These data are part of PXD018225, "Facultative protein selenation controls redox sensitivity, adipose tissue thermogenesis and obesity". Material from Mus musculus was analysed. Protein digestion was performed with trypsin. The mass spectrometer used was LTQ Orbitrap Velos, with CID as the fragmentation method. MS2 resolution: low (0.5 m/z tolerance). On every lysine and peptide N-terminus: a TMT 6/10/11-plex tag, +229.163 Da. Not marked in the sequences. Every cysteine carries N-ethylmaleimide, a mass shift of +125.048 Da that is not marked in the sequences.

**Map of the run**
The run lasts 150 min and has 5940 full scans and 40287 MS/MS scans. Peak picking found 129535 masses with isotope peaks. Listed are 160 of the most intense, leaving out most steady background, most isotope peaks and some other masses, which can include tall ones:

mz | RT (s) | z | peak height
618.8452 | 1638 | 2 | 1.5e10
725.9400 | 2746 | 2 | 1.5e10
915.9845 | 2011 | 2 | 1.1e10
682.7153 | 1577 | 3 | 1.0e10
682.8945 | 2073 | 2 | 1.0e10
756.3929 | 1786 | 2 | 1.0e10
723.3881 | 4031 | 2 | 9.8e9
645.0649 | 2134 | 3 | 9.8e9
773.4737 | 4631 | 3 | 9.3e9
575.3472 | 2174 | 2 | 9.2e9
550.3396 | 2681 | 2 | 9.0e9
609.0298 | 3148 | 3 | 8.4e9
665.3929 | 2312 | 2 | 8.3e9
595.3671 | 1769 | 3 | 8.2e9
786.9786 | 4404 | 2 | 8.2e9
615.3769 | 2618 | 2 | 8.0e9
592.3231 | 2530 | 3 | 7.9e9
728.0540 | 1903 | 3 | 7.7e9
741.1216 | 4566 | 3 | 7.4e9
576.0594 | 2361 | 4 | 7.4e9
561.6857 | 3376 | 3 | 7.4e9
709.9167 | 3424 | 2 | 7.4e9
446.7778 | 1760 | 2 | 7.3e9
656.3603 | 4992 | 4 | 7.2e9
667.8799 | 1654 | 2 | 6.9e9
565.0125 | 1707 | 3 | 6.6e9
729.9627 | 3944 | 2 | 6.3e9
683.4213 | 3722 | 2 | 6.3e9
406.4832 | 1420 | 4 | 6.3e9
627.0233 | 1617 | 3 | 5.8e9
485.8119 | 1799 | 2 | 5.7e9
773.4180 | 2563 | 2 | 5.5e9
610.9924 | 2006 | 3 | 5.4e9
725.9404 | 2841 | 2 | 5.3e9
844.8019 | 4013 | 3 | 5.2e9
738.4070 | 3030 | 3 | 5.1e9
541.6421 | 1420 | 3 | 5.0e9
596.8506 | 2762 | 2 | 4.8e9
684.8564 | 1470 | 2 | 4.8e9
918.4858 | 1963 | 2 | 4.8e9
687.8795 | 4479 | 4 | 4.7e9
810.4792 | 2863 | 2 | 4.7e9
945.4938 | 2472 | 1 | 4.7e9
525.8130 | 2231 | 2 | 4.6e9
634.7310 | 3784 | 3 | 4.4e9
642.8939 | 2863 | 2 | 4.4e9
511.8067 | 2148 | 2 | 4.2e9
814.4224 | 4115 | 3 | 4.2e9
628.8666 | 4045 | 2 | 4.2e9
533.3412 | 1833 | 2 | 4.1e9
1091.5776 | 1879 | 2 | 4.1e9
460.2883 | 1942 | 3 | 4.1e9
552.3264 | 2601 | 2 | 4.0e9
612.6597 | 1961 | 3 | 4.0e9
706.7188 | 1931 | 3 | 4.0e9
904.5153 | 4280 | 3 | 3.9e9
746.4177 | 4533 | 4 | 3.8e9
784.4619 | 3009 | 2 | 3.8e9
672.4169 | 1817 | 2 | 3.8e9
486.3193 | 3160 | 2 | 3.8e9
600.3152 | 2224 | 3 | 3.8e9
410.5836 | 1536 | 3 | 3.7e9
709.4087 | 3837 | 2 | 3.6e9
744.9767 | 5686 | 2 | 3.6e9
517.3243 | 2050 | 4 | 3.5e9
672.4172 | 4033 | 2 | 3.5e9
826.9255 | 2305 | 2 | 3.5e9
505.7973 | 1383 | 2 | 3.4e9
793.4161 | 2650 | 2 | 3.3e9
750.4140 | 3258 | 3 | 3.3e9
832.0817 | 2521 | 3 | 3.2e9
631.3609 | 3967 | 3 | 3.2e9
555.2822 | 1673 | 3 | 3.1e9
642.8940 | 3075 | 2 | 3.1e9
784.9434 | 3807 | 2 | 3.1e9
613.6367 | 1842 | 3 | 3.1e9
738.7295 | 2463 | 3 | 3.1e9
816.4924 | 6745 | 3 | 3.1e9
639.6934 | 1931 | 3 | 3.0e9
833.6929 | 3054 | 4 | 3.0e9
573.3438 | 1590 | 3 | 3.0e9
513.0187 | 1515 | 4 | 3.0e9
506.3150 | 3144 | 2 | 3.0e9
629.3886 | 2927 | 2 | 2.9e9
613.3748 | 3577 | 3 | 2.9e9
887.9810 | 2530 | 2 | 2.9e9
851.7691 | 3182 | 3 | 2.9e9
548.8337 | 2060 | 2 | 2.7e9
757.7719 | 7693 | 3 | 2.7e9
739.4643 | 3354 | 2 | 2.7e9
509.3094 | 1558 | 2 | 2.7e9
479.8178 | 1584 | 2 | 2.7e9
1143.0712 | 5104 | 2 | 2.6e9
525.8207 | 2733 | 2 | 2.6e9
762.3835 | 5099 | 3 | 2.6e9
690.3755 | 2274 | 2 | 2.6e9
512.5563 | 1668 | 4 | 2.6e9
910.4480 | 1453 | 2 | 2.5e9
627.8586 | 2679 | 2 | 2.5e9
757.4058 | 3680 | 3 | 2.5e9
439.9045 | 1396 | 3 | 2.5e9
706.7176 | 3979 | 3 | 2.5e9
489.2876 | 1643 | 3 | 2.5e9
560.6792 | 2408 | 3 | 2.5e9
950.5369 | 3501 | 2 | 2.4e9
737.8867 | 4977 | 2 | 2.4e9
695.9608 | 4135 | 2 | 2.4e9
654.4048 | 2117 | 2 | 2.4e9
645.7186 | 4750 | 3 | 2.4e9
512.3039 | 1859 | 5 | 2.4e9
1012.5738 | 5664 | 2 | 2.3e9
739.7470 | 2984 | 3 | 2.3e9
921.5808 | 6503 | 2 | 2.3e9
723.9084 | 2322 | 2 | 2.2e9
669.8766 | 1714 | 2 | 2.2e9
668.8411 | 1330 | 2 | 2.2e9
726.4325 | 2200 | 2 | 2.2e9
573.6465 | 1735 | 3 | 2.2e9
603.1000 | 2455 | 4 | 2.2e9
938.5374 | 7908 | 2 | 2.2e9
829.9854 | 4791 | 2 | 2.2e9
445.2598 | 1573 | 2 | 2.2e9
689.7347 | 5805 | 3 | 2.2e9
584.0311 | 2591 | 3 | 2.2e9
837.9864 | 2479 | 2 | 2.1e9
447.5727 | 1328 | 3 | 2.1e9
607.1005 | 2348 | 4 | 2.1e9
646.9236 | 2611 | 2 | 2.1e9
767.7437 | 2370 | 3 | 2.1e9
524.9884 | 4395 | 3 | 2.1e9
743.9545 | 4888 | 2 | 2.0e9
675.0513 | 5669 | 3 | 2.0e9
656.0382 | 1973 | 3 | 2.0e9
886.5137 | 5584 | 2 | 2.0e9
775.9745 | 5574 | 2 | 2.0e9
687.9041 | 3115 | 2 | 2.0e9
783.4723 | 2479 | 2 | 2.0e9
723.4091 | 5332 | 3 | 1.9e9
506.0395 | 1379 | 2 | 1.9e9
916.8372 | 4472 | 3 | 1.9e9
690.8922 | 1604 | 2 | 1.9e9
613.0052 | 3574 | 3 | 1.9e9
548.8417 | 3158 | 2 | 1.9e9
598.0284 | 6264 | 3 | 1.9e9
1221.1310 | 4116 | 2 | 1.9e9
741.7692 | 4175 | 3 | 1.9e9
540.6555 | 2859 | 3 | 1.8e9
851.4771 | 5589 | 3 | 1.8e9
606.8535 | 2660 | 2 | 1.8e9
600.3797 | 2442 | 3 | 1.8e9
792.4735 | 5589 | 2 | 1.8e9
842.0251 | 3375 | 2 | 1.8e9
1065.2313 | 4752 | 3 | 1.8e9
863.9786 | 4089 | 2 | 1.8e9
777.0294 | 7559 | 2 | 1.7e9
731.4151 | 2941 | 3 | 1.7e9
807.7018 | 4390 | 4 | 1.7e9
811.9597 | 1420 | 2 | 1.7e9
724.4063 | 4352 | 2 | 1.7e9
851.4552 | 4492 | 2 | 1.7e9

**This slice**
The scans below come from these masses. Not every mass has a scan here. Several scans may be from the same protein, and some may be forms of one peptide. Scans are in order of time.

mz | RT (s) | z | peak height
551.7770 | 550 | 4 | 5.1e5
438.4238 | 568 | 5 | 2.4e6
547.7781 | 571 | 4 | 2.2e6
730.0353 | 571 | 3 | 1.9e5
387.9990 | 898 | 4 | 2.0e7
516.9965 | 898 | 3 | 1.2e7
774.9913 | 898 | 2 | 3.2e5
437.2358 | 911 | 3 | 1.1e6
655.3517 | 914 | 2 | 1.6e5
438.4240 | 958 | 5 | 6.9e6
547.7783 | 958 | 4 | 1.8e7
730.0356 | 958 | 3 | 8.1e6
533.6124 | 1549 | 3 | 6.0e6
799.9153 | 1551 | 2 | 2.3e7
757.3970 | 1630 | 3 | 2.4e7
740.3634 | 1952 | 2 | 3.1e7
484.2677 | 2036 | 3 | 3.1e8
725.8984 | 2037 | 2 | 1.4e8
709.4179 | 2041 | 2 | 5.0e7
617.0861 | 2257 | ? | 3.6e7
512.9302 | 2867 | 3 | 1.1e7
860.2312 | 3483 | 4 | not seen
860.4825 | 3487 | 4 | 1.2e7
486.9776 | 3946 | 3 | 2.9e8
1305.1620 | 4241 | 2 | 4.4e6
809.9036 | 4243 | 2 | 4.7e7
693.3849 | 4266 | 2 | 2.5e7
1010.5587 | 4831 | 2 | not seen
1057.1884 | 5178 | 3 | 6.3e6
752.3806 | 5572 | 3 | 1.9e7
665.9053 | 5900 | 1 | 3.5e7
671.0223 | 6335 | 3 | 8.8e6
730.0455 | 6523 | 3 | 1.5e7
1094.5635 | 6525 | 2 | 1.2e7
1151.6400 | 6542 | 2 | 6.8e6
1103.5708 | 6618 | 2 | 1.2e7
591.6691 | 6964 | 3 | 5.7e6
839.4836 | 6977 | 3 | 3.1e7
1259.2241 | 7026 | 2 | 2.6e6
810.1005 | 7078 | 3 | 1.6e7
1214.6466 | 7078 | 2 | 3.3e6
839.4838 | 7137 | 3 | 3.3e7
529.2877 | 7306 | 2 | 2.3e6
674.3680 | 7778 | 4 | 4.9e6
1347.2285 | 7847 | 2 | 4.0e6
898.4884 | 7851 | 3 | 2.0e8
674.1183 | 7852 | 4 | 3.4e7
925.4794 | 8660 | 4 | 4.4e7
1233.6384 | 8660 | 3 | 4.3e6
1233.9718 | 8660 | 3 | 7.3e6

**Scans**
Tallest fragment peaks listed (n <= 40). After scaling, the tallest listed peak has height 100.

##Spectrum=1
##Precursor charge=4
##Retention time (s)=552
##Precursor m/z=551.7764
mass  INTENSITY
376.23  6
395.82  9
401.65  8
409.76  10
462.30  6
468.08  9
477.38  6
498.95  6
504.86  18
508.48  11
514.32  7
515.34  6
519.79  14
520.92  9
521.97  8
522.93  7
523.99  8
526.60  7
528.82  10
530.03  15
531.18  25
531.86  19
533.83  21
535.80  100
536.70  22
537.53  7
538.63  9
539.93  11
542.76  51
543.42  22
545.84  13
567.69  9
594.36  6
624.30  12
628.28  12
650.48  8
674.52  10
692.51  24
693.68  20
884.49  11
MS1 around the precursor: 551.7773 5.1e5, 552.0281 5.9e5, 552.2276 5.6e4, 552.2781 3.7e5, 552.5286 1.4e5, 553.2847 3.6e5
Proposed sequence: HLNSHMNALHQGM(ox)QANR [99%]
Source protein: Glucose-6-phosphate 1-dehydrogenase X (G6pdx, Q00612)
Matched peaks: 409.76 -> b5++, 535.80 -> y9++, 594.36 -> b3+, 624.30 -> b9++, 628.28 -> y11++, 692.51 -> y6+

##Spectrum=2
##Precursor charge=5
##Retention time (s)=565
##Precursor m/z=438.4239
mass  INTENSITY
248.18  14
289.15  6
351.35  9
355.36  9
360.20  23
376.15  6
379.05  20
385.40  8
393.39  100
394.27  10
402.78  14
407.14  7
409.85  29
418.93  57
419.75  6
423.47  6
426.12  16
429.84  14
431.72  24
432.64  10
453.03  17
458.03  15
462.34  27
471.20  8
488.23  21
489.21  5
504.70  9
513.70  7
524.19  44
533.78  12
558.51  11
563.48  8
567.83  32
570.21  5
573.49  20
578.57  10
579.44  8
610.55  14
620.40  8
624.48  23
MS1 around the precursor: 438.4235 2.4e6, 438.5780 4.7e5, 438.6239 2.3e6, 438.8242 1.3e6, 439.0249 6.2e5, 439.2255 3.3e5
Compared with scan 1, this peptide measures about 15.99 Da lighter. The peaks in common include scan 1's b5++ and b9++. Moved by the same mass, divided by the ion's charge: that scan's y11++ to 620.40.
Proposed sequence: HLNSHMNALHQGMQANR [98%]
Source protein: Glucose-6-phosphate 1-dehydrogenase X (G6pdx, Q00612)
Matched peaks: 289.15 -> y2+, 360.20 -> y3+, 409.85 -> b5++, 488.23 -> y4+, 489.21 -> y4+ 13C, 524.19 -> b12+++, 563.48 -> y10++, 567.83 -> b8++ or b13+++, 620.40 -> y11++, 624.48 -> b9++

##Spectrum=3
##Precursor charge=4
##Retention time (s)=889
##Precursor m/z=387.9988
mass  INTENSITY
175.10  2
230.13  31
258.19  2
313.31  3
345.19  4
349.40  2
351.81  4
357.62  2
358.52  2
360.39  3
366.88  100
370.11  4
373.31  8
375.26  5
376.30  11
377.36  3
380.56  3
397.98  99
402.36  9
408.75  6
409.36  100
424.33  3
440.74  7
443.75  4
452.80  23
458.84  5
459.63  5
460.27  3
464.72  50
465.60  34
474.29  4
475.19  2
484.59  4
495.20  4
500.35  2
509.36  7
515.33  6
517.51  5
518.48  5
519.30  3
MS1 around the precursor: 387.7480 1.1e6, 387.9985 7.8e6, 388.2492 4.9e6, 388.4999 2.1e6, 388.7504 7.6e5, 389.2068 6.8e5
Proposed sequence: DKDSIRK [90%]
Source protein: NADH dehydrogenase [ubiquinone] 1 alpha subcomplex subunit 9, mitochondrial (Ndufa9, Q9DC69)
Matched peaks: 345.19 -> b1+, 366.88 -> y4++, 376.30 -> y1+, 377.36 -> y1+ 13C, 402.36 -> y6+++, 409.36 -> b3++, 452.80 -> b4++

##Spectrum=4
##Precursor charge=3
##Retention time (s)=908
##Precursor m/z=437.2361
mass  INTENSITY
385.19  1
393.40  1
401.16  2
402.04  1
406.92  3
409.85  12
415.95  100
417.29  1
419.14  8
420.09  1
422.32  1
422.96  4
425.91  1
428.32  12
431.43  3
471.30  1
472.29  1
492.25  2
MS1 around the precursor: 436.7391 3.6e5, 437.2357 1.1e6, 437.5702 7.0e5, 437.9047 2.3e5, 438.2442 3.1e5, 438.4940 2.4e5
Proposed sequence: M(ox)DNYRIPR [90%]
Source protein: Peroxisomal acyl-coenzyme A oxidase 1 (Acox1, Q9R0H0)
Matched peaks: 409.85 -> y6++, 431.43 -> precursor-H2O+++, 492.25 -> b2+

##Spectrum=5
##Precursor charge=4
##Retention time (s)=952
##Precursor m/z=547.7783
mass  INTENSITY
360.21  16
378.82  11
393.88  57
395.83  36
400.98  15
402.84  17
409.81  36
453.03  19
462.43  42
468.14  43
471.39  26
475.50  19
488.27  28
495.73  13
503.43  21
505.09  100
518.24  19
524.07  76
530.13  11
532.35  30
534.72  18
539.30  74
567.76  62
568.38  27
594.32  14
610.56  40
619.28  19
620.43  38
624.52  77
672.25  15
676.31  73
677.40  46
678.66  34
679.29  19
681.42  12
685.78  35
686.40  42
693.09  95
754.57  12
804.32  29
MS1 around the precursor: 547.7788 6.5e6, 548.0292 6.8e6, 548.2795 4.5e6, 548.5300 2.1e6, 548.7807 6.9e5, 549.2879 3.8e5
Same neutral mass as scan 2, at another charge, but 6 min later. Shared peaks include scan 2's b5++, b9++, y3+, y4+ and y11++.
Proposed sequence: HLNSHMNALHQGMQANR [99%]
Source protein: Glucose-6-phosphate 1-dehydrogenase X (G6pdx, Q00612)
Matched peaks: 360.21 -> y3+, 402.84 -> y7++, 409.81 -> b5++, 471.39 -> y8++, 475.50 -> b6++, 488.27 -> y4+, 503.43 -> y13+++, 505.09 -> b11+++, 532.35 -> b7++ or y14+++, 567.76 -> b8++ or b13+++, 594.32 -> b3+, 610.56 -> b14+++, 619.28 -> y5+, 620.43 -> y11++, 624.52 -> b9++, 672.25 -> b16+++, 676.31 -> y6+, 681.42 -> b4+, 685.78 -> y12++, 693.09 -> b10++, 754.57 -> y13++, 804.32 -> y7+

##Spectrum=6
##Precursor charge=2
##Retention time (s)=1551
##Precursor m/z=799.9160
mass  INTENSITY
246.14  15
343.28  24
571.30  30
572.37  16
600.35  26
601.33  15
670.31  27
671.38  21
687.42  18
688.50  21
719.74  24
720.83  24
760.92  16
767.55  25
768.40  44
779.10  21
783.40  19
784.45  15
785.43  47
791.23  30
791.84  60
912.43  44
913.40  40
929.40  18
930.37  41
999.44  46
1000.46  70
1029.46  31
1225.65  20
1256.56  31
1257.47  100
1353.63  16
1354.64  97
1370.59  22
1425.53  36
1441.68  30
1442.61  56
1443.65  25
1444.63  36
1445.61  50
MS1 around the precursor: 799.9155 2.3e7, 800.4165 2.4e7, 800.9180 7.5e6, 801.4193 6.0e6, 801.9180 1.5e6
Proposed sequence: LCVQNSPQEAR [99%]
Source protein: Cleavage stimulation factor subunit 2 (Cstf2, Q8BIQ5)
Matched peaks: 246.14 -> y2+, 343.28 -> b1+, 571.30 -> b2+, 600.35 -> y5+, 670.31 -> b3+, 687.42 -> y6+, 783.40 -> y7-H2O+, 791.84 -> precursor-NH3++, 912.43 -> b5+, 929.40 -> y8+, 999.44 -> b6+, 1256.56 -> y10+, 1353.63 -> b9+

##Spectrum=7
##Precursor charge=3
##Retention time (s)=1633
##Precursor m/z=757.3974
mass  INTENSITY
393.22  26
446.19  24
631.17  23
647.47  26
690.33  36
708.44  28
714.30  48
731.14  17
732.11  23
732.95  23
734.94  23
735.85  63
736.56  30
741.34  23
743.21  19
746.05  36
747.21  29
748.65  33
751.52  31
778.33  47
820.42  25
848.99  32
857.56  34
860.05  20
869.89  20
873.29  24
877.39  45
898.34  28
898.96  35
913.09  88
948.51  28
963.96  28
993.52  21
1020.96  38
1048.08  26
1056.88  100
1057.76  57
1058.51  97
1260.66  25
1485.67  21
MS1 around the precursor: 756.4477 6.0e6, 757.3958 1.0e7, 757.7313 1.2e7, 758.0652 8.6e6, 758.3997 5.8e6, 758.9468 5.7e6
Proposed sequence: NMGPRPGAPSQGLFGQPSSR [99%]
Source protein: Nuclear receptor coactivator 5 (Ncoa5, Q91W39)
Matched peaks: 393.22 -> b5++, 446.19 -> y4+, 631.17 -> y6+ or y12++, 690.33 -> b12++, 743.21 -> y15++, 751.52 -> precursor-H2O+++, 778.33 -> y7+, 820.42 -> b14++, 848.99 -> b15++, 869.89 -> y17++, 898.96 -> y18++, 913.09 -> b16++, 948.51 -> y9+, 963.96 -> y19++, 993.52 -> b8-NH3+, 1260.66 -> y12+, 1485.67 -> y15+

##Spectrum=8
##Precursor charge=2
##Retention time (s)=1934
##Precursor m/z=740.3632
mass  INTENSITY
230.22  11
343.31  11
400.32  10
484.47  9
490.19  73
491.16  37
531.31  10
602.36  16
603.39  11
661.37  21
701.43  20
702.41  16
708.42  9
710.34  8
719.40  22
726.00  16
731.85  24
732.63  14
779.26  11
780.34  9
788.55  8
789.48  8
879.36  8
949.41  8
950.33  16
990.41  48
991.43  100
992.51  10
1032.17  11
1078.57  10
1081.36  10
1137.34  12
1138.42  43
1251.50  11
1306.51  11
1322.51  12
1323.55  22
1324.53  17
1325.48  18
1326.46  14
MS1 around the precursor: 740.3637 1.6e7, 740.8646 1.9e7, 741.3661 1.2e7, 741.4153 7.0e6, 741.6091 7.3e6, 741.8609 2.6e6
Proposed sequence: LGMAVSSDSCR [99%]
Source protein: COMM domain-containing protein 6 (Commd6, Q3V4B5)
Matched peaks: 343.31 -> b1+, 400.32 -> b2+, 490.19 -> y3+, 531.31 -> b3+, 602.36 -> b4+, 701.43 -> b5+, 779.26 -> y6+, 788.55 -> b6+, 949.41 -> y8+, 990.41 -> b8+, 1137.34 -> y10+

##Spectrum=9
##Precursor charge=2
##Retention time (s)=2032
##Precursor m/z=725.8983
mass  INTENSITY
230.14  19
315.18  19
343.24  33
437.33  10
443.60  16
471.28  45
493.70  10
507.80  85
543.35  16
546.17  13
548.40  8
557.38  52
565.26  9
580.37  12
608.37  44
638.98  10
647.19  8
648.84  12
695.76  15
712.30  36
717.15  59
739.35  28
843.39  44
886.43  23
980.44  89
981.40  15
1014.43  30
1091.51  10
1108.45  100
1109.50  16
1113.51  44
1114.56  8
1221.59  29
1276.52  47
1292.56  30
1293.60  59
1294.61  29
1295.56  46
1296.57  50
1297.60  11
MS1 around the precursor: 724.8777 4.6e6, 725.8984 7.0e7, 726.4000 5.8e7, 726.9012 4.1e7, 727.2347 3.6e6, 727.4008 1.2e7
Proposed sequence: LQHMFQVYR [99%]
Source protein: Antigen-presenting glycoprotein CD1d1 (Cd1d1, P11609) (or a close relative)
Matched peaks: 315.18 -> a1+, 343.24 -> b1+, 437.33 -> y3+, 443.60 -> b5++, 471.28 -> b2+, 507.80 -> b6++, 557.38 -> b7++, 565.26 -> y4+, 580.37 -> a3+, 608.37 -> b3+, 638.98 -> b8++, 712.30 -> y5+, 717.15 -> precursor-H2O++, 739.35 -> b4+, 843.39 -> y6+, 886.43 -> b5+, 980.44 -> y7+, 981.40 -> y7+ 13C, 1014.43 -> b6+, 1091.51 -> y8-NH3+, 1108.45 -> y8+, 1109.50 -> y8+ 13C, 1113.51 -> b7+, 1114.56 -> b7+ 13C, 1276.52 -> b8+

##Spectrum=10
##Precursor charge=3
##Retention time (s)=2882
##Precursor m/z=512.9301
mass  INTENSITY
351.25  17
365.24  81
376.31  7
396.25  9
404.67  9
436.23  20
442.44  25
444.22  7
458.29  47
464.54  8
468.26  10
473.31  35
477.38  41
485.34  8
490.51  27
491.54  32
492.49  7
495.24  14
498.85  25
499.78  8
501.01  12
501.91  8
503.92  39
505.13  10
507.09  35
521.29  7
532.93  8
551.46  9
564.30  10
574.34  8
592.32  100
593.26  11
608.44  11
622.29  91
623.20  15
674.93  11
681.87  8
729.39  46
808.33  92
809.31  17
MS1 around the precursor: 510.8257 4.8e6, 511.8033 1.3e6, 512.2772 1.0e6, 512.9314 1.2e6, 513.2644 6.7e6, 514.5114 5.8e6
Proposed sequence: GFSAHWWNFR [99%]
Source protein: Fatty acid desaturase 3 (Fads3, Q9JJE7)
Matched peaks: 365.24 -> b5++, 404.67 -> y5++, 436.23 -> y3+, 458.29 -> b6++, 473.31 -> y6++, 507.09 -> precursor-H2O+++, 521.29 -> b3+, 551.46 -> b7++, 564.30 -> a4+, 574.34 -> b4-H2O+, 592.32 -> b4+, 593.26 -> b4+ 13C, 608.44 -> b8++, 622.29 -> y4+, 623.20 -> y4+ 13C, 681.87 -> b9++, 729.39 -> b5+, 808.33 -> y5+, 809.31 -> y5+ 13C

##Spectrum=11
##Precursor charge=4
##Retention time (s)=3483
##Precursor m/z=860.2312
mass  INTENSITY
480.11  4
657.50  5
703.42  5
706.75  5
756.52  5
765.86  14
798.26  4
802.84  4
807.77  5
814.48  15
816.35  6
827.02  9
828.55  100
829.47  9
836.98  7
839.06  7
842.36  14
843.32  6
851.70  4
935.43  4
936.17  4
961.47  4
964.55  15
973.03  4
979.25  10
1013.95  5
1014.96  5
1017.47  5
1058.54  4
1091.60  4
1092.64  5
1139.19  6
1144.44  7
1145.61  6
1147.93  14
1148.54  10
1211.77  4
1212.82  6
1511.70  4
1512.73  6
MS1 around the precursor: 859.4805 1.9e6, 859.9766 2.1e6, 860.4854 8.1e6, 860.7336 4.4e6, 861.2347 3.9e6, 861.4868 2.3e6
Proposed sequence: VAVSAMAVGEPGLASKPASPAAGPTQEEK [90%]
Source protein: E1A-binding protein p400 (Ep400, Q8CHI8)
Matched peaks: 657.50 -> b5+, 756.52 -> y13++, 765.86 -> y19+++, 842.36 -> b7-NH3+, 843.32 -> b7-NH3+ 13C, 964.55 -> b16++, 1017.47 -> y7+, 1091.60 -> b19++, 1144.44 -> b10+, 1145.61 -> b10+ 13C, 1147.93 -> y19++, 1511.70 -> y13+

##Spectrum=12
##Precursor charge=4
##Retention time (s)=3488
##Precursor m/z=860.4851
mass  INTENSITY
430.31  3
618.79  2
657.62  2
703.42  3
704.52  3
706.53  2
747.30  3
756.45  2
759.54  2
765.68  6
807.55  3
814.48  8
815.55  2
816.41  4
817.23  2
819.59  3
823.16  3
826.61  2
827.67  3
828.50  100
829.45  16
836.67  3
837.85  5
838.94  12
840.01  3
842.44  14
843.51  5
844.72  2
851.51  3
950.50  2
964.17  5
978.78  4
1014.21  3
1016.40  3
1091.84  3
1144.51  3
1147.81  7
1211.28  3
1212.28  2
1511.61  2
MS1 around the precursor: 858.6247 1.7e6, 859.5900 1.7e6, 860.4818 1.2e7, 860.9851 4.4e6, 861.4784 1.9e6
Proposed sequence: VAVSAMAVGEPGLASKPASPAAGPTQEEK selected as M+1 [90%]
Source protein: E1A-binding protein p400 (Ep400, Q8CHI8)
Matched peaks: 756.45 -> y13++, 827.67 -> y21+++, 842.44 -> b7-NH3+, 843.51 -> b7-NH3+ 13C, 964.17 -> b16++, 978.78 -> y15++, 1014.21 -> y16++, 1091.84 -> b19++, 1144.51 -> b10+, 1147.81 -> y19++, 1211.28 -> b22++

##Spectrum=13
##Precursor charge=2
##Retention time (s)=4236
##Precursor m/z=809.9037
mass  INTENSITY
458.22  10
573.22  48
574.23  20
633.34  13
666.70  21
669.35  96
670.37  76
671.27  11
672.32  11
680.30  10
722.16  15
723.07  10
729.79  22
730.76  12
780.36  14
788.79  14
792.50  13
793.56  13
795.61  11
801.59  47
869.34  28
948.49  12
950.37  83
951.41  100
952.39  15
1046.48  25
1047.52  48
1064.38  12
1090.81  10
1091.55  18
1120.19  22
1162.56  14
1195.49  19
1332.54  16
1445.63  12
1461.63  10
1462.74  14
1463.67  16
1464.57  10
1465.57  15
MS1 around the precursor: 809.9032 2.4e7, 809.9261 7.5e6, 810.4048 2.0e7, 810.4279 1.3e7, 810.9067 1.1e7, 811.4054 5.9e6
Proposed sequence: CDVYDIMHLR [99%]
Source protein: NADH dehydrogenase [ubiquinone] 1 alpha subcomplex subunit 9, mitochondrial (Ndufa9, Q9DC69)
Matched peaks: 458.22 -> b1+, 573.22 -> b2+, 574.23 -> b2+ 13C, 669.35 -> y5+, 950.37 -> b5+, 1046.48 -> y8+

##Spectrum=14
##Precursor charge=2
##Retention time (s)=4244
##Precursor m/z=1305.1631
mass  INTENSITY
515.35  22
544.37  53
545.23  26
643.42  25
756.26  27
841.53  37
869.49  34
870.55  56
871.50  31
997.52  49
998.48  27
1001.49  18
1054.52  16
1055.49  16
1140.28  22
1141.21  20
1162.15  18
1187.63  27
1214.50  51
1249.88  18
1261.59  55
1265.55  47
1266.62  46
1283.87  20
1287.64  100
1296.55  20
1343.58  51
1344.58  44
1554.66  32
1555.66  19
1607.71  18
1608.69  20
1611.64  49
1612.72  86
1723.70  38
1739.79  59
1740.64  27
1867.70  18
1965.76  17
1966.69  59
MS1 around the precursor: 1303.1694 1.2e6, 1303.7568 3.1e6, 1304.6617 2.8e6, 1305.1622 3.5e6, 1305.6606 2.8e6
Proposed sequence: GPMPSGIQGPNPMNMGAVVPQGSR selected as M+1 [40%]; alternatively GPMPSGIQGPN(deam)PMNMGAVVPQGSR [40%]; alternatively GPMPSGIQGPNPMN(deam)MGAVVPQGSR [10%]
Source protein: Cleavage stimulation factor subunit 2 (Cstf2, Q8BIQ5)
Matched peaks (top candidate): 515.35 -> b3+, 544.37 -> y5+, 643.42 -> y6+, 756.26 -> b6+, 841.53 -> a7+, 869.49 -> b7+, 870.55 -> y9+ or y17++, 997.52 -> b8+, 998.48 -> b8+ 13C, 1001.49 -> y10+, 1054.52 -> b9+, 1265.55 -> b11+, 1266.62 -> b11+ 13C, 1296.55 -> precursor-NH3++, 1343.58 -> y13+, 1344.58 -> y13+ 13C, 1554.66 -> y15+, 1555.66 -> y15+ 13C, 1607.71 -> b14+, 1608.69 -> b14+ 13C, 1611.64 -> y16+, 1739.79 -> y17+, 1740.64 -> y17+ 13C, 1965.76 -> b18+

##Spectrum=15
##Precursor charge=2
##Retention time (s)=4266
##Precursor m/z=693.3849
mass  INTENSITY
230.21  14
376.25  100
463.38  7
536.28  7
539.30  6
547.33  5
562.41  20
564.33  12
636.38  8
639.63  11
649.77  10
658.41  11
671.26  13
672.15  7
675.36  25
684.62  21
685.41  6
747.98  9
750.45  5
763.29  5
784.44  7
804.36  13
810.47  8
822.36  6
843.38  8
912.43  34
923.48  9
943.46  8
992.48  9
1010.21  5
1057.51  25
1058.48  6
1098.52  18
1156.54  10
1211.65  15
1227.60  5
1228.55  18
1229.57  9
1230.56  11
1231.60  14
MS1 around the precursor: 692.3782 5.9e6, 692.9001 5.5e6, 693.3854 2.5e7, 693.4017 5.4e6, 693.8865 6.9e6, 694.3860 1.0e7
Proposed sequence: VNCLQWIR [99%]
Source protein: Elongator complex protein 2 (Elp2, Q91WG4)
Matched peaks: 671.26 -> b3+, 672.15 -> b3+ 13C, 684.62 -> precursor-H2O++, 784.44 -> b4+, 912.43 -> b5+, 943.46 -> y6+, 1057.51 -> y7+, 1058.48 -> y7+ 13C, 1098.52 -> b6+, 1211.65 -> b7+

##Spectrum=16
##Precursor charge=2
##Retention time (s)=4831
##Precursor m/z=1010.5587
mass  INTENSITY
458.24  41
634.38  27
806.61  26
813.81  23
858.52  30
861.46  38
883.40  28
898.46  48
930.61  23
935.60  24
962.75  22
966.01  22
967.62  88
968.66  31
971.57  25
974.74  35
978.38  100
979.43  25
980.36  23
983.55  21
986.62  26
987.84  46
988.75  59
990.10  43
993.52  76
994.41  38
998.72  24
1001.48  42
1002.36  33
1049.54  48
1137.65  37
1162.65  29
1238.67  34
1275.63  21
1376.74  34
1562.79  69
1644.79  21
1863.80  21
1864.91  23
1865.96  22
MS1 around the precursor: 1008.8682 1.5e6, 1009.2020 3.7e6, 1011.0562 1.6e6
Proposed sequence: CSVTLLNETESLK [99%]
Source protein: Metastasis-associated protein MTA1 (Mta1, Q8K4B0)
Matched peaks: 458.24 -> b1+, 806.61 -> y5+, 858.52 -> b5+, 935.60 -> y6+, 971.57 -> b6+, 1001.48 -> precursor-H2O++, 1049.54 -> y7+, 1162.65 -> y8+, 1275.63 -> y9+, 1376.74 -> y10+, 1562.79 -> y12+, 1644.79 -> b12+

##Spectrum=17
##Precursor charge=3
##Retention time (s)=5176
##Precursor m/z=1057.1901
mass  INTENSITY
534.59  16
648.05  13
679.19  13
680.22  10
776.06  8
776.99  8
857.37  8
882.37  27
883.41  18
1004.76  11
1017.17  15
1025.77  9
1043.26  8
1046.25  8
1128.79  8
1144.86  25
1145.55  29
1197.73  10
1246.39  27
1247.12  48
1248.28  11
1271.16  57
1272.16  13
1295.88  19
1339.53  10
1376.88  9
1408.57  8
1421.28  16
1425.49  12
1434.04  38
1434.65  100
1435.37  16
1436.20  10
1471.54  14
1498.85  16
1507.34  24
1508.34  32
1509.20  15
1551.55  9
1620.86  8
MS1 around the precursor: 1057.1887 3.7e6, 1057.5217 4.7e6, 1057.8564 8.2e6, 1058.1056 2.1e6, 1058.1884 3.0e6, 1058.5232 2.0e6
Proposed sequence: TYSWDNAQVLLVGNKCDMEDER [60%]; alternatively none of these [40%]
Source protein: Ras-related protein Rab-3A (Rab3a, P63011), if the peptide is right
Matched peaks: 648.05 -> b9++, 679.19 -> y5+, 776.06 -> y10++, 882.37 -> b5+, 883.41 -> b5+ 13C, 1043.26 -> y15-H2O++, 1144.86 -> y17++, 1246.39 -> b17++, 1434.04 -> b20++

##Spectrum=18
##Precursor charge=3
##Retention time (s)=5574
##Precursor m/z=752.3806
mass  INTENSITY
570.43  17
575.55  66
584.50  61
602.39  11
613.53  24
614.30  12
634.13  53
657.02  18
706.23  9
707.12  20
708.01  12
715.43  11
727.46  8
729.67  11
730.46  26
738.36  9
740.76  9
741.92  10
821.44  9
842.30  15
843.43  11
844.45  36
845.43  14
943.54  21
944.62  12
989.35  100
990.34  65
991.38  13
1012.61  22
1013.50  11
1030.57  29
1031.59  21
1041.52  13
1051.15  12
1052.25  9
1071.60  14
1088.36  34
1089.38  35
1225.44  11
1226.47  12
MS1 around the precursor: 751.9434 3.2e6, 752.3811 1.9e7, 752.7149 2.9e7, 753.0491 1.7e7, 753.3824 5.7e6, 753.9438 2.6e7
Proposed sequence: VSSVLEVSHVFCCPNR [99%]
Source protein: Elongator complex protein 2 (Elp2, Q91WG4)
Matched peaks: 575.55 -> b9-H2O++, 584.50 -> b9++, 602.39 -> b4+, 613.53 -> y8++, 634.13 -> b10++, 657.02 -> y9++, 706.23 -> y10++, 715.43 -> b5+, 821.44 -> b12++, 842.30 -> y5+, 844.45 -> b6+, 845.43 -> b6+ 13C, 943.54 -> b7+, 944.62 -> b7+ 13C, 989.35 -> y6+, 990.34 -> y6+ 13C, 1030.57 -> b8+, 1031.59 -> b8+ 13C, 1088.36 -> y7+, 1225.44 -> y8+

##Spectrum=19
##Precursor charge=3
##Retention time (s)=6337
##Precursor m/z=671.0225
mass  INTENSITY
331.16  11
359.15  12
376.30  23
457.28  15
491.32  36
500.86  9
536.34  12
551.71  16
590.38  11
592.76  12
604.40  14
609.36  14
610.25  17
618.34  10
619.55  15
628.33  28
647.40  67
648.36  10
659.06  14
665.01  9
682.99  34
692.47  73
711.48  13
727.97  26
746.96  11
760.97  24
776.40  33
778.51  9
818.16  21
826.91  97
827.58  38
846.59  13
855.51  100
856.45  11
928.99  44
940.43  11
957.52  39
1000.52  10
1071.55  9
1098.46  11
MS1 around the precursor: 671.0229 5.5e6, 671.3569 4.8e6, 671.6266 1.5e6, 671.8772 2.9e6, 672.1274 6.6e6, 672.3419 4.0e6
Proposed sequence: unknown

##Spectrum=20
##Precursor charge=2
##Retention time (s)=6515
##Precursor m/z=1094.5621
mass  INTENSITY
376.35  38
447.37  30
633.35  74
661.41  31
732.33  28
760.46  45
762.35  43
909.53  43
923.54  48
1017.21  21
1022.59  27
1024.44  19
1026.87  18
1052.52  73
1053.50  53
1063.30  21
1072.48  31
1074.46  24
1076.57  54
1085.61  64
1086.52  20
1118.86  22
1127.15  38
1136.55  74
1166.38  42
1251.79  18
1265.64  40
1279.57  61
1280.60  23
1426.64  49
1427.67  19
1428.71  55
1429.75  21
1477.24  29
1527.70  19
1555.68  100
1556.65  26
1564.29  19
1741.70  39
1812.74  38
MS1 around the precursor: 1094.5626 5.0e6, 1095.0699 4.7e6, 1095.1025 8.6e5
Proposed sequence: YD(-h2o)GNVYENLFEWAK [85%]; alternatively none of these [15%]
Source protein: Peroxisomal acyl-coenzyme A oxidase 1 (Acox1, Q9R0H0)
Matched peaks: 376.35 -> y1+, 447.37 -> y2+, 633.35 -> y3+, 661.41 -> b4+, 732.33 -> a5+, 760.46 -> b5+, 762.35 -> y4+, 909.53 -> y5+, 923.54 -> b6+, 1022.59 -> y6+, 1024.44 -> a7+, 1052.52 -> b7+, 1053.50 -> b7+ 13C, 1085.61 -> precursor-H2O++, 1136.55 -> y7+, 1166.38 -> b8+, 1265.64 -> y8+, 1279.57 -> b9+, 1280.60 -> b9+ 13C, 1426.64 -> b10+, 1427.67 -> b10+ 13C, 1428.71 -> y9+, 1429.75 -> y9+ 13C, 1527.70 -> y10+, 1555.68 -> b11+, 1556.65 -> b11+ 13C, 1741.70 -> b12+, 1812.74 -> b13+

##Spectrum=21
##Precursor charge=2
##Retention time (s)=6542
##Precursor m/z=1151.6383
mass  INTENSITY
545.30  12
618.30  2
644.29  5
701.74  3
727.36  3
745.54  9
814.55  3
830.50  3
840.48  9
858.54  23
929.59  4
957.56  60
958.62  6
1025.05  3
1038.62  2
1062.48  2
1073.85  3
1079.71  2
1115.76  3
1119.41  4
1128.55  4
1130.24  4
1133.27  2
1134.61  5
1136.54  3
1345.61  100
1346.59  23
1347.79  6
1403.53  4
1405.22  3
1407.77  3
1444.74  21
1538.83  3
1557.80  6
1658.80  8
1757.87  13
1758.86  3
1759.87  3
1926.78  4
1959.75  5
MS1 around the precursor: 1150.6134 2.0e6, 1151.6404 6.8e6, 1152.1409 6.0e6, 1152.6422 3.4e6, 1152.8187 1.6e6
Proposed sequence: LSDVTLVPVSCSELEK [99%]
Source protein: Putative hydrolase DDAH2 (Ddah2, Q99LD8)
Matched peaks: 545.30 -> b3+, 618.30 -> y3+, 644.29 -> b4+, 727.36 -> b5-H2O+, 745.54 -> b5+, 830.50 -> a6+, 840.48 -> b6-H2O+, 858.54 -> b6+, 929.59 -> a7+, 957.56 -> b7+, 958.62 -> b7+ 13C, 1062.48 -> y6+, 1345.61 -> y9+, 1346.59 -> y9+ 13C, 1444.74 -> y10+, 1557.80 -> y11+, 1658.80 -> y12+, 1757.87 -> y13+, 1758.86 -> y13+ 13C

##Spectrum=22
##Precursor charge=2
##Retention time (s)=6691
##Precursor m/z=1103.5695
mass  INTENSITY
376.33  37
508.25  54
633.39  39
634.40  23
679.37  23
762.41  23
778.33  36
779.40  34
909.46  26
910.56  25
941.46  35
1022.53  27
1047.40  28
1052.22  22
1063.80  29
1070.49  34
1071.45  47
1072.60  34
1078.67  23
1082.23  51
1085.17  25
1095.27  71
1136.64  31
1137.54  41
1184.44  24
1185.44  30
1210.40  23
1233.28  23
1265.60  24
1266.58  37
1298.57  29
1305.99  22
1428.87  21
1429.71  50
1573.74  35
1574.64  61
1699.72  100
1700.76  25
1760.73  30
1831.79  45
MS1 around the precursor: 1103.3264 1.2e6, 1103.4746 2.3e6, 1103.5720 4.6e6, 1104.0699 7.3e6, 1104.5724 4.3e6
Against scan 20, the neutral mass is about 18.01 Da heavier. The peaks in common include scan 20's y1+, y3+, y4+, y5+, y6+, y7+, y8+ and y9+. Moved by the same mass: scan 20's b4+ to 679.37, b5+ to 778.33, b6+ to 941.46, b7+ to 1070.49, b8+ to 1184.44.
Proposed sequence: YDGNVYENLFEWAK [99%]
Source protein: Peroxisomal acyl-coenzyme A oxidase 1 (Acox1, Q9R0H0)
Matched peaks: 376.33 -> y1+, 508.25 -> b2+, 633.39 -> y3+, 679.37 -> b4+, 762.41 -> y4+, 778.33 -> b5+, 909.46 -> y5+, 941.46 -> b6+, 1022.53 -> y6+, 1070.49 -> b7+, 1136.64 -> y7+, 1184.44 -> b8+, 1265.60 -> y8+, 1428.87 -> y9+, 1573.74 -> b11+

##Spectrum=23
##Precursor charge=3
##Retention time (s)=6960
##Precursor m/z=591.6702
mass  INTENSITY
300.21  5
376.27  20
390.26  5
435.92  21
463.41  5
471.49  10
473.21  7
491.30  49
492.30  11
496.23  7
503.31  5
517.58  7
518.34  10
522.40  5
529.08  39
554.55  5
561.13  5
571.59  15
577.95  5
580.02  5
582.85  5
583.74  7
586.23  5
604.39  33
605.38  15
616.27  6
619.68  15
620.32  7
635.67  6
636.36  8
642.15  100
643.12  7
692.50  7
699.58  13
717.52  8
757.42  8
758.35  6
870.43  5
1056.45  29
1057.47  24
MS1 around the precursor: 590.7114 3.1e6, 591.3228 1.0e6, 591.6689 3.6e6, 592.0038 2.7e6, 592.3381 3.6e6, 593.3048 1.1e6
Proposed sequence: CEAVIADILDK [99%]
Source protein: Peroxisomal multifunctional enzyme type 2 (Hsd17b4, P51660)
Matched peaks: 376.27 -> y1+, 435.92 -> b5++, 471.49 -> b6++, 473.21 -> y2-H2O+, 491.30 -> y2+, 492.30 -> y2+ 13C, 529.08 -> b7++, 604.39 -> y3+, 605.38 -> y3+ 13C, 642.15 -> b9++, 699.58 -> b10++, 717.52 -> y4+, 757.42 -> b4+, 870.43 -> b5+, 1056.45 -> b7+, 1057.47 -> b7+ 13C

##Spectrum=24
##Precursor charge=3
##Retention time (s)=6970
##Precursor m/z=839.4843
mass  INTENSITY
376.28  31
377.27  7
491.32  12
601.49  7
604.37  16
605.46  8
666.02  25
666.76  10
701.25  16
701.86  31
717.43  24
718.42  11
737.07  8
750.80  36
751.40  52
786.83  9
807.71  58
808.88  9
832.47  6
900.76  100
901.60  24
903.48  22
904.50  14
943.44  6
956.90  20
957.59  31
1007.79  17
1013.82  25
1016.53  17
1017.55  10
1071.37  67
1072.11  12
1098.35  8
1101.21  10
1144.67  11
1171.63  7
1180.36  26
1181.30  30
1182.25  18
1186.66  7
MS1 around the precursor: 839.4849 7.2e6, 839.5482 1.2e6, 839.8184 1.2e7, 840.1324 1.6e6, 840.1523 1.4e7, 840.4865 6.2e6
Against scan 23, the neutral mass is about 743.44 Da heavier. Shared peaks include that scan's y1+, y2+, y3+ and y4+. Moved by the same mass, divided by the ion's charge: scan 23's b5++ to 807.71 (b10++ here), b7++ to 900.76 (b12++ here), b9++ to 1013.82 (b14++ here), b10++ to 1071.37 (b15++ here).
Proposed sequence: SGELKCEAVIADILDK [99%]
Source protein: Peroxisomal multifunctional enzyme type 2 (Hsd17b4, P51660)
Matched peaks: 376.28 -> y1+, 377.27 -> y1+ 13C, 491.32 -> y2+, 601.49 -> b6++, 604.37 -> y3+, 605.46 -> y3+ 13C, 666.02 -> b7++, 701.86 -> b8++, 717.43 -> y4+, 718.42 -> y4+ 13C, 751.40 -> b9++, 807.71 -> b10++, 832.47 -> y5+, 900.76 -> b12++, 903.48 -> y6+, 904.50 -> y6+ 13C, 956.90 -> b13++, 1007.79 -> y13++, 1013.82 -> b14++, 1016.53 -> y7+, 1017.55 -> y7+ 13C, 1071.37 -> b15++, 1072.11 -> y14++, 1186.66 -> y9+

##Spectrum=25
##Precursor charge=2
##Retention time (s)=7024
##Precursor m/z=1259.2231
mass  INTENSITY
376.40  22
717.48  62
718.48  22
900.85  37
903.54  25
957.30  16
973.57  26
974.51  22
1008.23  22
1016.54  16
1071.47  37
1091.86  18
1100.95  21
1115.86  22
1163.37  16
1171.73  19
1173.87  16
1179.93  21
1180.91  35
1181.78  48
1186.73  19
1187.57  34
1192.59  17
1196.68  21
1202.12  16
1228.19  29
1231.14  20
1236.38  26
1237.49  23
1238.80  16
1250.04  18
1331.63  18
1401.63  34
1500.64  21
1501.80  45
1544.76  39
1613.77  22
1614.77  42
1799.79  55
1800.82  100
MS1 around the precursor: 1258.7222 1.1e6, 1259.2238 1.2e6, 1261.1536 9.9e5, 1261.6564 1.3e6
Proposed sequence: SGELKCEAVIADILDK selected as M+1 [99%]
Source protein: Peroxisomal multifunctional enzyme type 2 (Hsd17b4, P51660)
Matched peaks: 376.40 -> y1+, 717.48 -> y4+, 718.48 -> y4+ 13C, 900.85 -> b12++, 903.54 -> y6+, 957.30 -> b13++, 973.57 -> b5+, 1016.54 -> y7+, 1091.86 -> y15-H2O++, 1100.95 -> y15++, 1115.86 -> y8+, 1186.73 -> y9+, 1250.04 -> precursor-H2O++, 1401.63 -> b8+, 1500.64 -> b9+, 1613.77 -> b10+, 1799.79 -> b12+

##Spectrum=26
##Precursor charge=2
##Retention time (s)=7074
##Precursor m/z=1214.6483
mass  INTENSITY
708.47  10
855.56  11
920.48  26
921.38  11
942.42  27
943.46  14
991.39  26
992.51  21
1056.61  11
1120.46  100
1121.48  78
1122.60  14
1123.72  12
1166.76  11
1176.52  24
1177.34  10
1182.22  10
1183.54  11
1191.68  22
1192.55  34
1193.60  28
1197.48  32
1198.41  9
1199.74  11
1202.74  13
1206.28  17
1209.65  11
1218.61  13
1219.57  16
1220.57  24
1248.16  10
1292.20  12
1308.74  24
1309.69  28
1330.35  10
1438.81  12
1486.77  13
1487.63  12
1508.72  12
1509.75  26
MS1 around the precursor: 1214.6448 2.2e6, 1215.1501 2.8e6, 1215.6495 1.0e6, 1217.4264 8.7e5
Proposed sequence: SMMNGGLAEVPGLSFNFAK [90%]
Source protein: Peroxisomal multifunctional enzyme type 2 (Hsd17b4, P51660)
Matched peaks: 708.47 -> y4+, 855.56 -> y5+, 920.48 -> b7+, 921.38 -> b7+ 13C, 942.42 -> y6+, 943.46 -> y6+ 13C, 991.39 -> b8+, 992.51 -> b8+ 13C, 1056.61 -> y18++, 1120.46 -> b9+, 1121.48 -> b9+ 13C, 1192.55 -> y9-NH3+, 1193.60 -> y9-NH3+ 13C, 1209.65 -> y9+, 1219.57 -> b10+, 1308.74 -> y10+, 1486.77 -> b13+, 1487.63 -> b13+ 13C, 1508.72 -> y12+

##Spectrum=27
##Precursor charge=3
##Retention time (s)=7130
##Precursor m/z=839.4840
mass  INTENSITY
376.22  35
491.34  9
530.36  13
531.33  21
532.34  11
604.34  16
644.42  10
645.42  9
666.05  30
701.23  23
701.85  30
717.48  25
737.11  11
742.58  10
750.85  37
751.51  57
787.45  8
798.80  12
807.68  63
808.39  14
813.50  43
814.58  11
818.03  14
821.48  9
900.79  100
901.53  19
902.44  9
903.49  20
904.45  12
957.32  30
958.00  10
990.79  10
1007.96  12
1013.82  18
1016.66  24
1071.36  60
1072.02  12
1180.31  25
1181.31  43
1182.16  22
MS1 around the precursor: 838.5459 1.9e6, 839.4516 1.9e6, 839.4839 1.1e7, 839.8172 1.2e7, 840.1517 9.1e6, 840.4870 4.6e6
Same precursor as scan 24, but 3 min later. Shared peaks include scan 24's y1+, y2+, y3+, y4+, y6+, y7+, y13++ and y14++.
Proposed sequence: SGELKCEAVIADILDK [99%]
Source protein: Peroxisomal multifunctional enzyme type 2 (Hsd17b4, P51660)
Matched peaks: 376.22 -> y1+, 491.34 -> y2+, 604.34 -> y3+, 666.05 -> b7++, 701.85 -> b8++, 717.48 -> y4+, 750.85 -> b9++, 807.68 -> b10++, 900.79 -> b12++, 903.49 -> y6+, 904.45 -> y6+ 13C, 957.32 -> b13++, 1007.96 -> y13++, 1013.82 -> b14++, 1016.66 -> y7+, 1071.36 -> b15++, 1072.02 -> y14++

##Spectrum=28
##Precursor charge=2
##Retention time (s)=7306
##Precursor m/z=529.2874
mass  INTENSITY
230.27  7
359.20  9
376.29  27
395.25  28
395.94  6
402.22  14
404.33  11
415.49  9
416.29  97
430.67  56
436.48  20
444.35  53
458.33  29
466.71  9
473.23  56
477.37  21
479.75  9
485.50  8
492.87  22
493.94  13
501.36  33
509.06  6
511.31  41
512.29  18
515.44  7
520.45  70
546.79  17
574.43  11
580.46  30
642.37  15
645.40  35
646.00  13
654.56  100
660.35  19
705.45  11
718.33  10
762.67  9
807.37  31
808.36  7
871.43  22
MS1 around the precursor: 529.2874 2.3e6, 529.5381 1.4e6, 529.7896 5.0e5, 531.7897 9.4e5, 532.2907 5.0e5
Proposed sequence: no confident match

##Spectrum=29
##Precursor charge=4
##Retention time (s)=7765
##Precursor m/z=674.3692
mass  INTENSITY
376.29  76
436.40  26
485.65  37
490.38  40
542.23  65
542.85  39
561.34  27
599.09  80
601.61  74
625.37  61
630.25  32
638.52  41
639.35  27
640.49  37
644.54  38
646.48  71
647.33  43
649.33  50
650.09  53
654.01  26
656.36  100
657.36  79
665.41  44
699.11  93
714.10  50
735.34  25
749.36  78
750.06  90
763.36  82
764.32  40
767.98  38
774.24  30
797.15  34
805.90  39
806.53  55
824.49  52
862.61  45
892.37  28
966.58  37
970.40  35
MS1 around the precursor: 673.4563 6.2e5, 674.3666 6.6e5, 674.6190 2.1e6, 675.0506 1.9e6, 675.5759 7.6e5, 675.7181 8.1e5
Proposed sequence: DNIACVILTFKEPFGTEGR selected as M+1 [90%]
Source protein: Glucose-6-phosphate 1-dehydrogenase X (G6pdx, Q00612)
Matched peaks: 436.40 -> b5++, 625.37 -> y9++, 649.33 -> b9++, 699.11 -> y10++, 749.36 -> y11++, 763.36 -> y7+, 764.32 -> y7+ 13C, 805.90 -> y12++, 862.61 -> y13++, 892.37 -> y8+, 970.40 -> b6+

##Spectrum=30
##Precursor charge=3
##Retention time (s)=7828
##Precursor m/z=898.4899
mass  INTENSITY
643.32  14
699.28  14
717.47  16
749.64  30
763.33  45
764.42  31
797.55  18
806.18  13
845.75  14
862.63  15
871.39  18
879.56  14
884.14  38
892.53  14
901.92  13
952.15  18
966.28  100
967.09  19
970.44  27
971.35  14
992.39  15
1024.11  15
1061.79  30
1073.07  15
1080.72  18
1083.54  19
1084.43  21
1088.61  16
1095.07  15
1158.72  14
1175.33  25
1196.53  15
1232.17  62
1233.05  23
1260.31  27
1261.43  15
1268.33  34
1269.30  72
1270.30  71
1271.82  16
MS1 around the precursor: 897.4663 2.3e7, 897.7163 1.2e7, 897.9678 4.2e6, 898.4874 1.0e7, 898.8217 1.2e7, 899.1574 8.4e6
Proposed sequence: DNIACVILTFKEPFGTEGR [99%]
Source protein: Glucose-6-phosphate 1-dehydrogenase X (G6pdx, Q00612)
Matched peaks: 643.32 -> b4+, 749.64 -> y11++, 763.33 -> y7+, 806.18 -> y12++, 862.63 -> y13++, 871.39 -> b5+, 966.28 -> b12++, 970.44 -> b6+, 971.35 -> b6+ 13C, 1061.79 -> y16++, 1083.54 -> b7+, 1175.33 -> y18++, 1196.53 -> b8+, 1260.31 -> b18++

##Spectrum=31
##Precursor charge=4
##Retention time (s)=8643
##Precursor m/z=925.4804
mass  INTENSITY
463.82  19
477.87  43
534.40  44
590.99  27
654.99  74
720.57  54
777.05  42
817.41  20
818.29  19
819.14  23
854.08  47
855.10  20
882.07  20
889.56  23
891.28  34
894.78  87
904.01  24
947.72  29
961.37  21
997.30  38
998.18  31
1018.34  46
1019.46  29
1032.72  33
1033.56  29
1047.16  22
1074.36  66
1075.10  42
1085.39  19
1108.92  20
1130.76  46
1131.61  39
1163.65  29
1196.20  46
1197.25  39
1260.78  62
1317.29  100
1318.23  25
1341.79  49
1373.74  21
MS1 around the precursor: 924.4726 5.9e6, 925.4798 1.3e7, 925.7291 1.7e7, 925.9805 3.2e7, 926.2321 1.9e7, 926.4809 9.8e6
Proposed sequence: DVMQNHLLQMLCLVAMEKPATTGSDDVR [90%]
Source protein: Glucose-6-phosphate 1-dehydrogenase X (G6pdx, Q00612)
Matched peaks: 477.87 -> b6++, 534.40 -> b7++, 590.99 -> b8++, 654.99 -> b9++, 720.57 -> b10++, 777.05 -> b11++, 817.41 -> b5+, 854.08 -> y14++, 891.28 -> b12++, 947.72 -> b13++, 997.30 -> b14++, 1018.34 -> y10+, 1019.46 -> y10+ 13C, 1032.72 -> b15++, 1074.36 -> y17++, 1130.76 -> y18++, 1163.65 -> b8-NH3+, 1196.20 -> y19++

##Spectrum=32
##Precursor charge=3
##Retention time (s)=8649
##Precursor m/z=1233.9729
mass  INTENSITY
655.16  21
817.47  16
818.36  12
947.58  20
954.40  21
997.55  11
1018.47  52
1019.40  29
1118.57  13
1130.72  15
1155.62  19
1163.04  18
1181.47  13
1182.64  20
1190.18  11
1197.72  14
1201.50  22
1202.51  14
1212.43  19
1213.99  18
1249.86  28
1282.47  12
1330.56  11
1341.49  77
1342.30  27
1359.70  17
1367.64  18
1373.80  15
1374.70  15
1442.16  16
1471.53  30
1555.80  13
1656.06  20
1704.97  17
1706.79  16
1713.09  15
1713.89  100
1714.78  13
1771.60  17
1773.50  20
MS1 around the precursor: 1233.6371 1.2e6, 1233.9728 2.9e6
Proposed sequence: DVMQNHLLQMLCLVAMEKPATTGSDDVR selected as M+1 [60%]; alternatively DVMQNHLLQ(deam)MLCLVAMEKPATTGSDDVR [25%]; alternatively none of these [15%]
Source protein: Glucose-6-phosphate 1-dehydrogenase X (G6pdx, Q00612)
Matched peaks (top candidate): 655.16 -> b9++, 817.47 -> b5+, 947.58 -> b13++, 954.40 -> b6+, 1018.47 -> y10+, 1019.40 -> y10+ 13C, 1130.72 -> y18++, 1163.04 -> b17++, 1341.49 -> b18++, 1442.16 -> y23++, 1656.06 -> b25++, 1706.79 -> y14+

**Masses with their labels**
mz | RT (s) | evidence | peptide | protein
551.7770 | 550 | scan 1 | HLNSHMNALHQGM(ox)QANR | G6pdx
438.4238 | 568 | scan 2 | HLNSHMNALHQGMQANR | G6pdx
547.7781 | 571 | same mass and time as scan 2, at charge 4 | HLNSHMNALHQGMQANR | G6pdx
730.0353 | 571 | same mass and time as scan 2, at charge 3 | HLNSHMNALHQGMQANR | G6pdx
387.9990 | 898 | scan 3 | DKDSIRK | Ndufa9
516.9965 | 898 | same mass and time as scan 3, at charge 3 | DKDSIRK | Ndufa9
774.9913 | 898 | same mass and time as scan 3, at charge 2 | DKDSIRK | Ndufa9
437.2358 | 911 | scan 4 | M(ox)DNYRIPR | Acox1
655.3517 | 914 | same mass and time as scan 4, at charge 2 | M(ox)DNYRIPR | Acox1
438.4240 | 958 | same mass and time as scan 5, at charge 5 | HLNSHMNALHQGMQANR | G6pdx
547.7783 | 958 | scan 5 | HLNSHMNALHQGMQANR | G6pdx
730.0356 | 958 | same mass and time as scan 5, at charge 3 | HLNSHMNALHQGMQANR | G6pdx
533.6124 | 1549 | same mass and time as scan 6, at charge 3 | LCVQNSPQEAR | Cstf2
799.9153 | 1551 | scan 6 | LCVQNSPQEAR | Cstf2
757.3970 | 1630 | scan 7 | NMGPRPGAPSQGLFGQPSSR | Ncoa5
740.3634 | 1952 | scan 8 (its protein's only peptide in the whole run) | LGMAVSSDSCR | Commd6 (rests on one peptide)
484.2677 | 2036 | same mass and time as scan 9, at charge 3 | LQHMFQVYR | Cd1d1 (or a close relative)
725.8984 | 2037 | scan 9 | LQHMFQVYR | Cd1d1 (or a close relative)
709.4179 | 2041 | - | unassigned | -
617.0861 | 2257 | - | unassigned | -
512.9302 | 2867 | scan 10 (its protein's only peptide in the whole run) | GFSAHWWNFR | Fads3 (rests on one peptide)
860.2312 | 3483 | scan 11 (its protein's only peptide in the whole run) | VAVSAMAVGEPGLASKPASPAAGPTQEEK | Ep400 (rests on one peptide)
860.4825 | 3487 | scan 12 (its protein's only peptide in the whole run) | VAVSAMAVGEPGLASKPASPAAGPTQEEK selected as M+1 | Ep400 (rests on one peptide)
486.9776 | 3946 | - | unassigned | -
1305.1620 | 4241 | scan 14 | GPMPSGIQGPNPMNMGAVVPQGSR selected as M+1 (uncertain) | Cstf2
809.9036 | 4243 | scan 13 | CDVYDIMHLR | Ndufa9
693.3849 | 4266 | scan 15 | VNCLQWIR | Elp2
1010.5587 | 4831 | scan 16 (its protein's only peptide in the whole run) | CSVTLLNETESLK | Mta1 (rests on one peptide)
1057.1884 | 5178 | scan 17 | TYSWDNAQVLLVGNKCDMEDER (uncertain) | Rab3a, if the peptide is right
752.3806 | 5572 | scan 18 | VSSVLEVSHVFCCPNR | Elp2
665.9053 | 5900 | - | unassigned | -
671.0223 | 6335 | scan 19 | unassigned | -
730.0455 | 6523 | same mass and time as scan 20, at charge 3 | YD(-h2o)GNVYENLFEWAK | Acox1
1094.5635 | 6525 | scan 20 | YD(-h2o)GNVYENLFEWAK | Acox1
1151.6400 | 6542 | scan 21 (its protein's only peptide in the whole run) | LSDVTLVPVSCSELEK | Ddah2 (rests on one peptide)
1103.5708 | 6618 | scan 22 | YDGNVYENLFEWAK | Acox1
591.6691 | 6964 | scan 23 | CEAVIADILDK | Hsd17b4
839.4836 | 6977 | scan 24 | SGELKCEAVIADILDK | Hsd17b4
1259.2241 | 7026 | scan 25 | SGELKCEAVIADILDK selected as M+1 | Hsd17b4
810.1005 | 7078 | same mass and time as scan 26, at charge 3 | SMMNGGLAEVPGLSFNFAK | Hsd17b4
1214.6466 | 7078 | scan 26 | SMMNGGLAEVPGLSFNFAK | Hsd17b4
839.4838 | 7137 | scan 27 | SGELKCEAVIADILDK | Hsd17b4
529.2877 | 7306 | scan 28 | unassigned | -
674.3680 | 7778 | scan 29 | DNIACVILTFKEPFGTEGR selected as M+1 | G6pdx
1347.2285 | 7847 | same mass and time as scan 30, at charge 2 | DNIACVILTFKEPFGTEGR | G6pdx
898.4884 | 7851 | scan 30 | DNIACVILTFKEPFGTEGR | G6pdx
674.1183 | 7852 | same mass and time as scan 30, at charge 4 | DNIACVILTFKEPFGTEGR | G6pdx
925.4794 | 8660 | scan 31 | DVMQNHLLQMLCLVAMEKPATTGSDDVR | G6pdx
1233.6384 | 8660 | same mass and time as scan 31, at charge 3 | DVMQNHLLQMLCLVAMEKPATTGSDDVR | G6pdx
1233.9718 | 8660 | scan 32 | DVMQNHLLQMLCLVAMEKPATTGSDDVR selected as M+1 (uncertain) | G6pdx

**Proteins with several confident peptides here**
- Scans 1, 2, 5, 29, 30, 31 and 32: 3 peptides of Glucose-6-phosphate 1-dehydrogenase X (G6pdx, Q00612). These scans cover residues 120-136, 228-246 and 258-285 of its 515 residues.
- Scans 3 and 13: 2 peptides of NADH dehydrogenase [ubiquinone] 1 alpha subcomplex subunit 9, mitochondrial (Ndufa9, Q9DC69). These scans cover residues 86-95 and 112-118 of its 377 residues.
- Scans 4, 20 and 22: 2 peptides of Peroxisomal acyl-coenzyme A oxidase 1 (Acox1, Q9R0H0). These scans cover residues 242-249 and 624-637 of its 661 residues.
- Scans 6 and 14: 2 peptides of Cleavage stimulation factor subunit 2 (Cstf2, Q8BIQ5). These scans cover residues 149-159 and 479-502 of its 580 residues.
- Scans 15 and 18: 2 peptides of Elongator complex protein 2 (Elp2, Q91WG4). These scans cover residues 2-17 and 61-68 of its 831 residues.
- Scans 23, 24, 25, 26 and 27: 3 peptides of Peroxisomal multifunctional enzyme type 2 (Hsd17b4, P51660). These scans cover residues 384-402 and 419-434 of its 735 residues.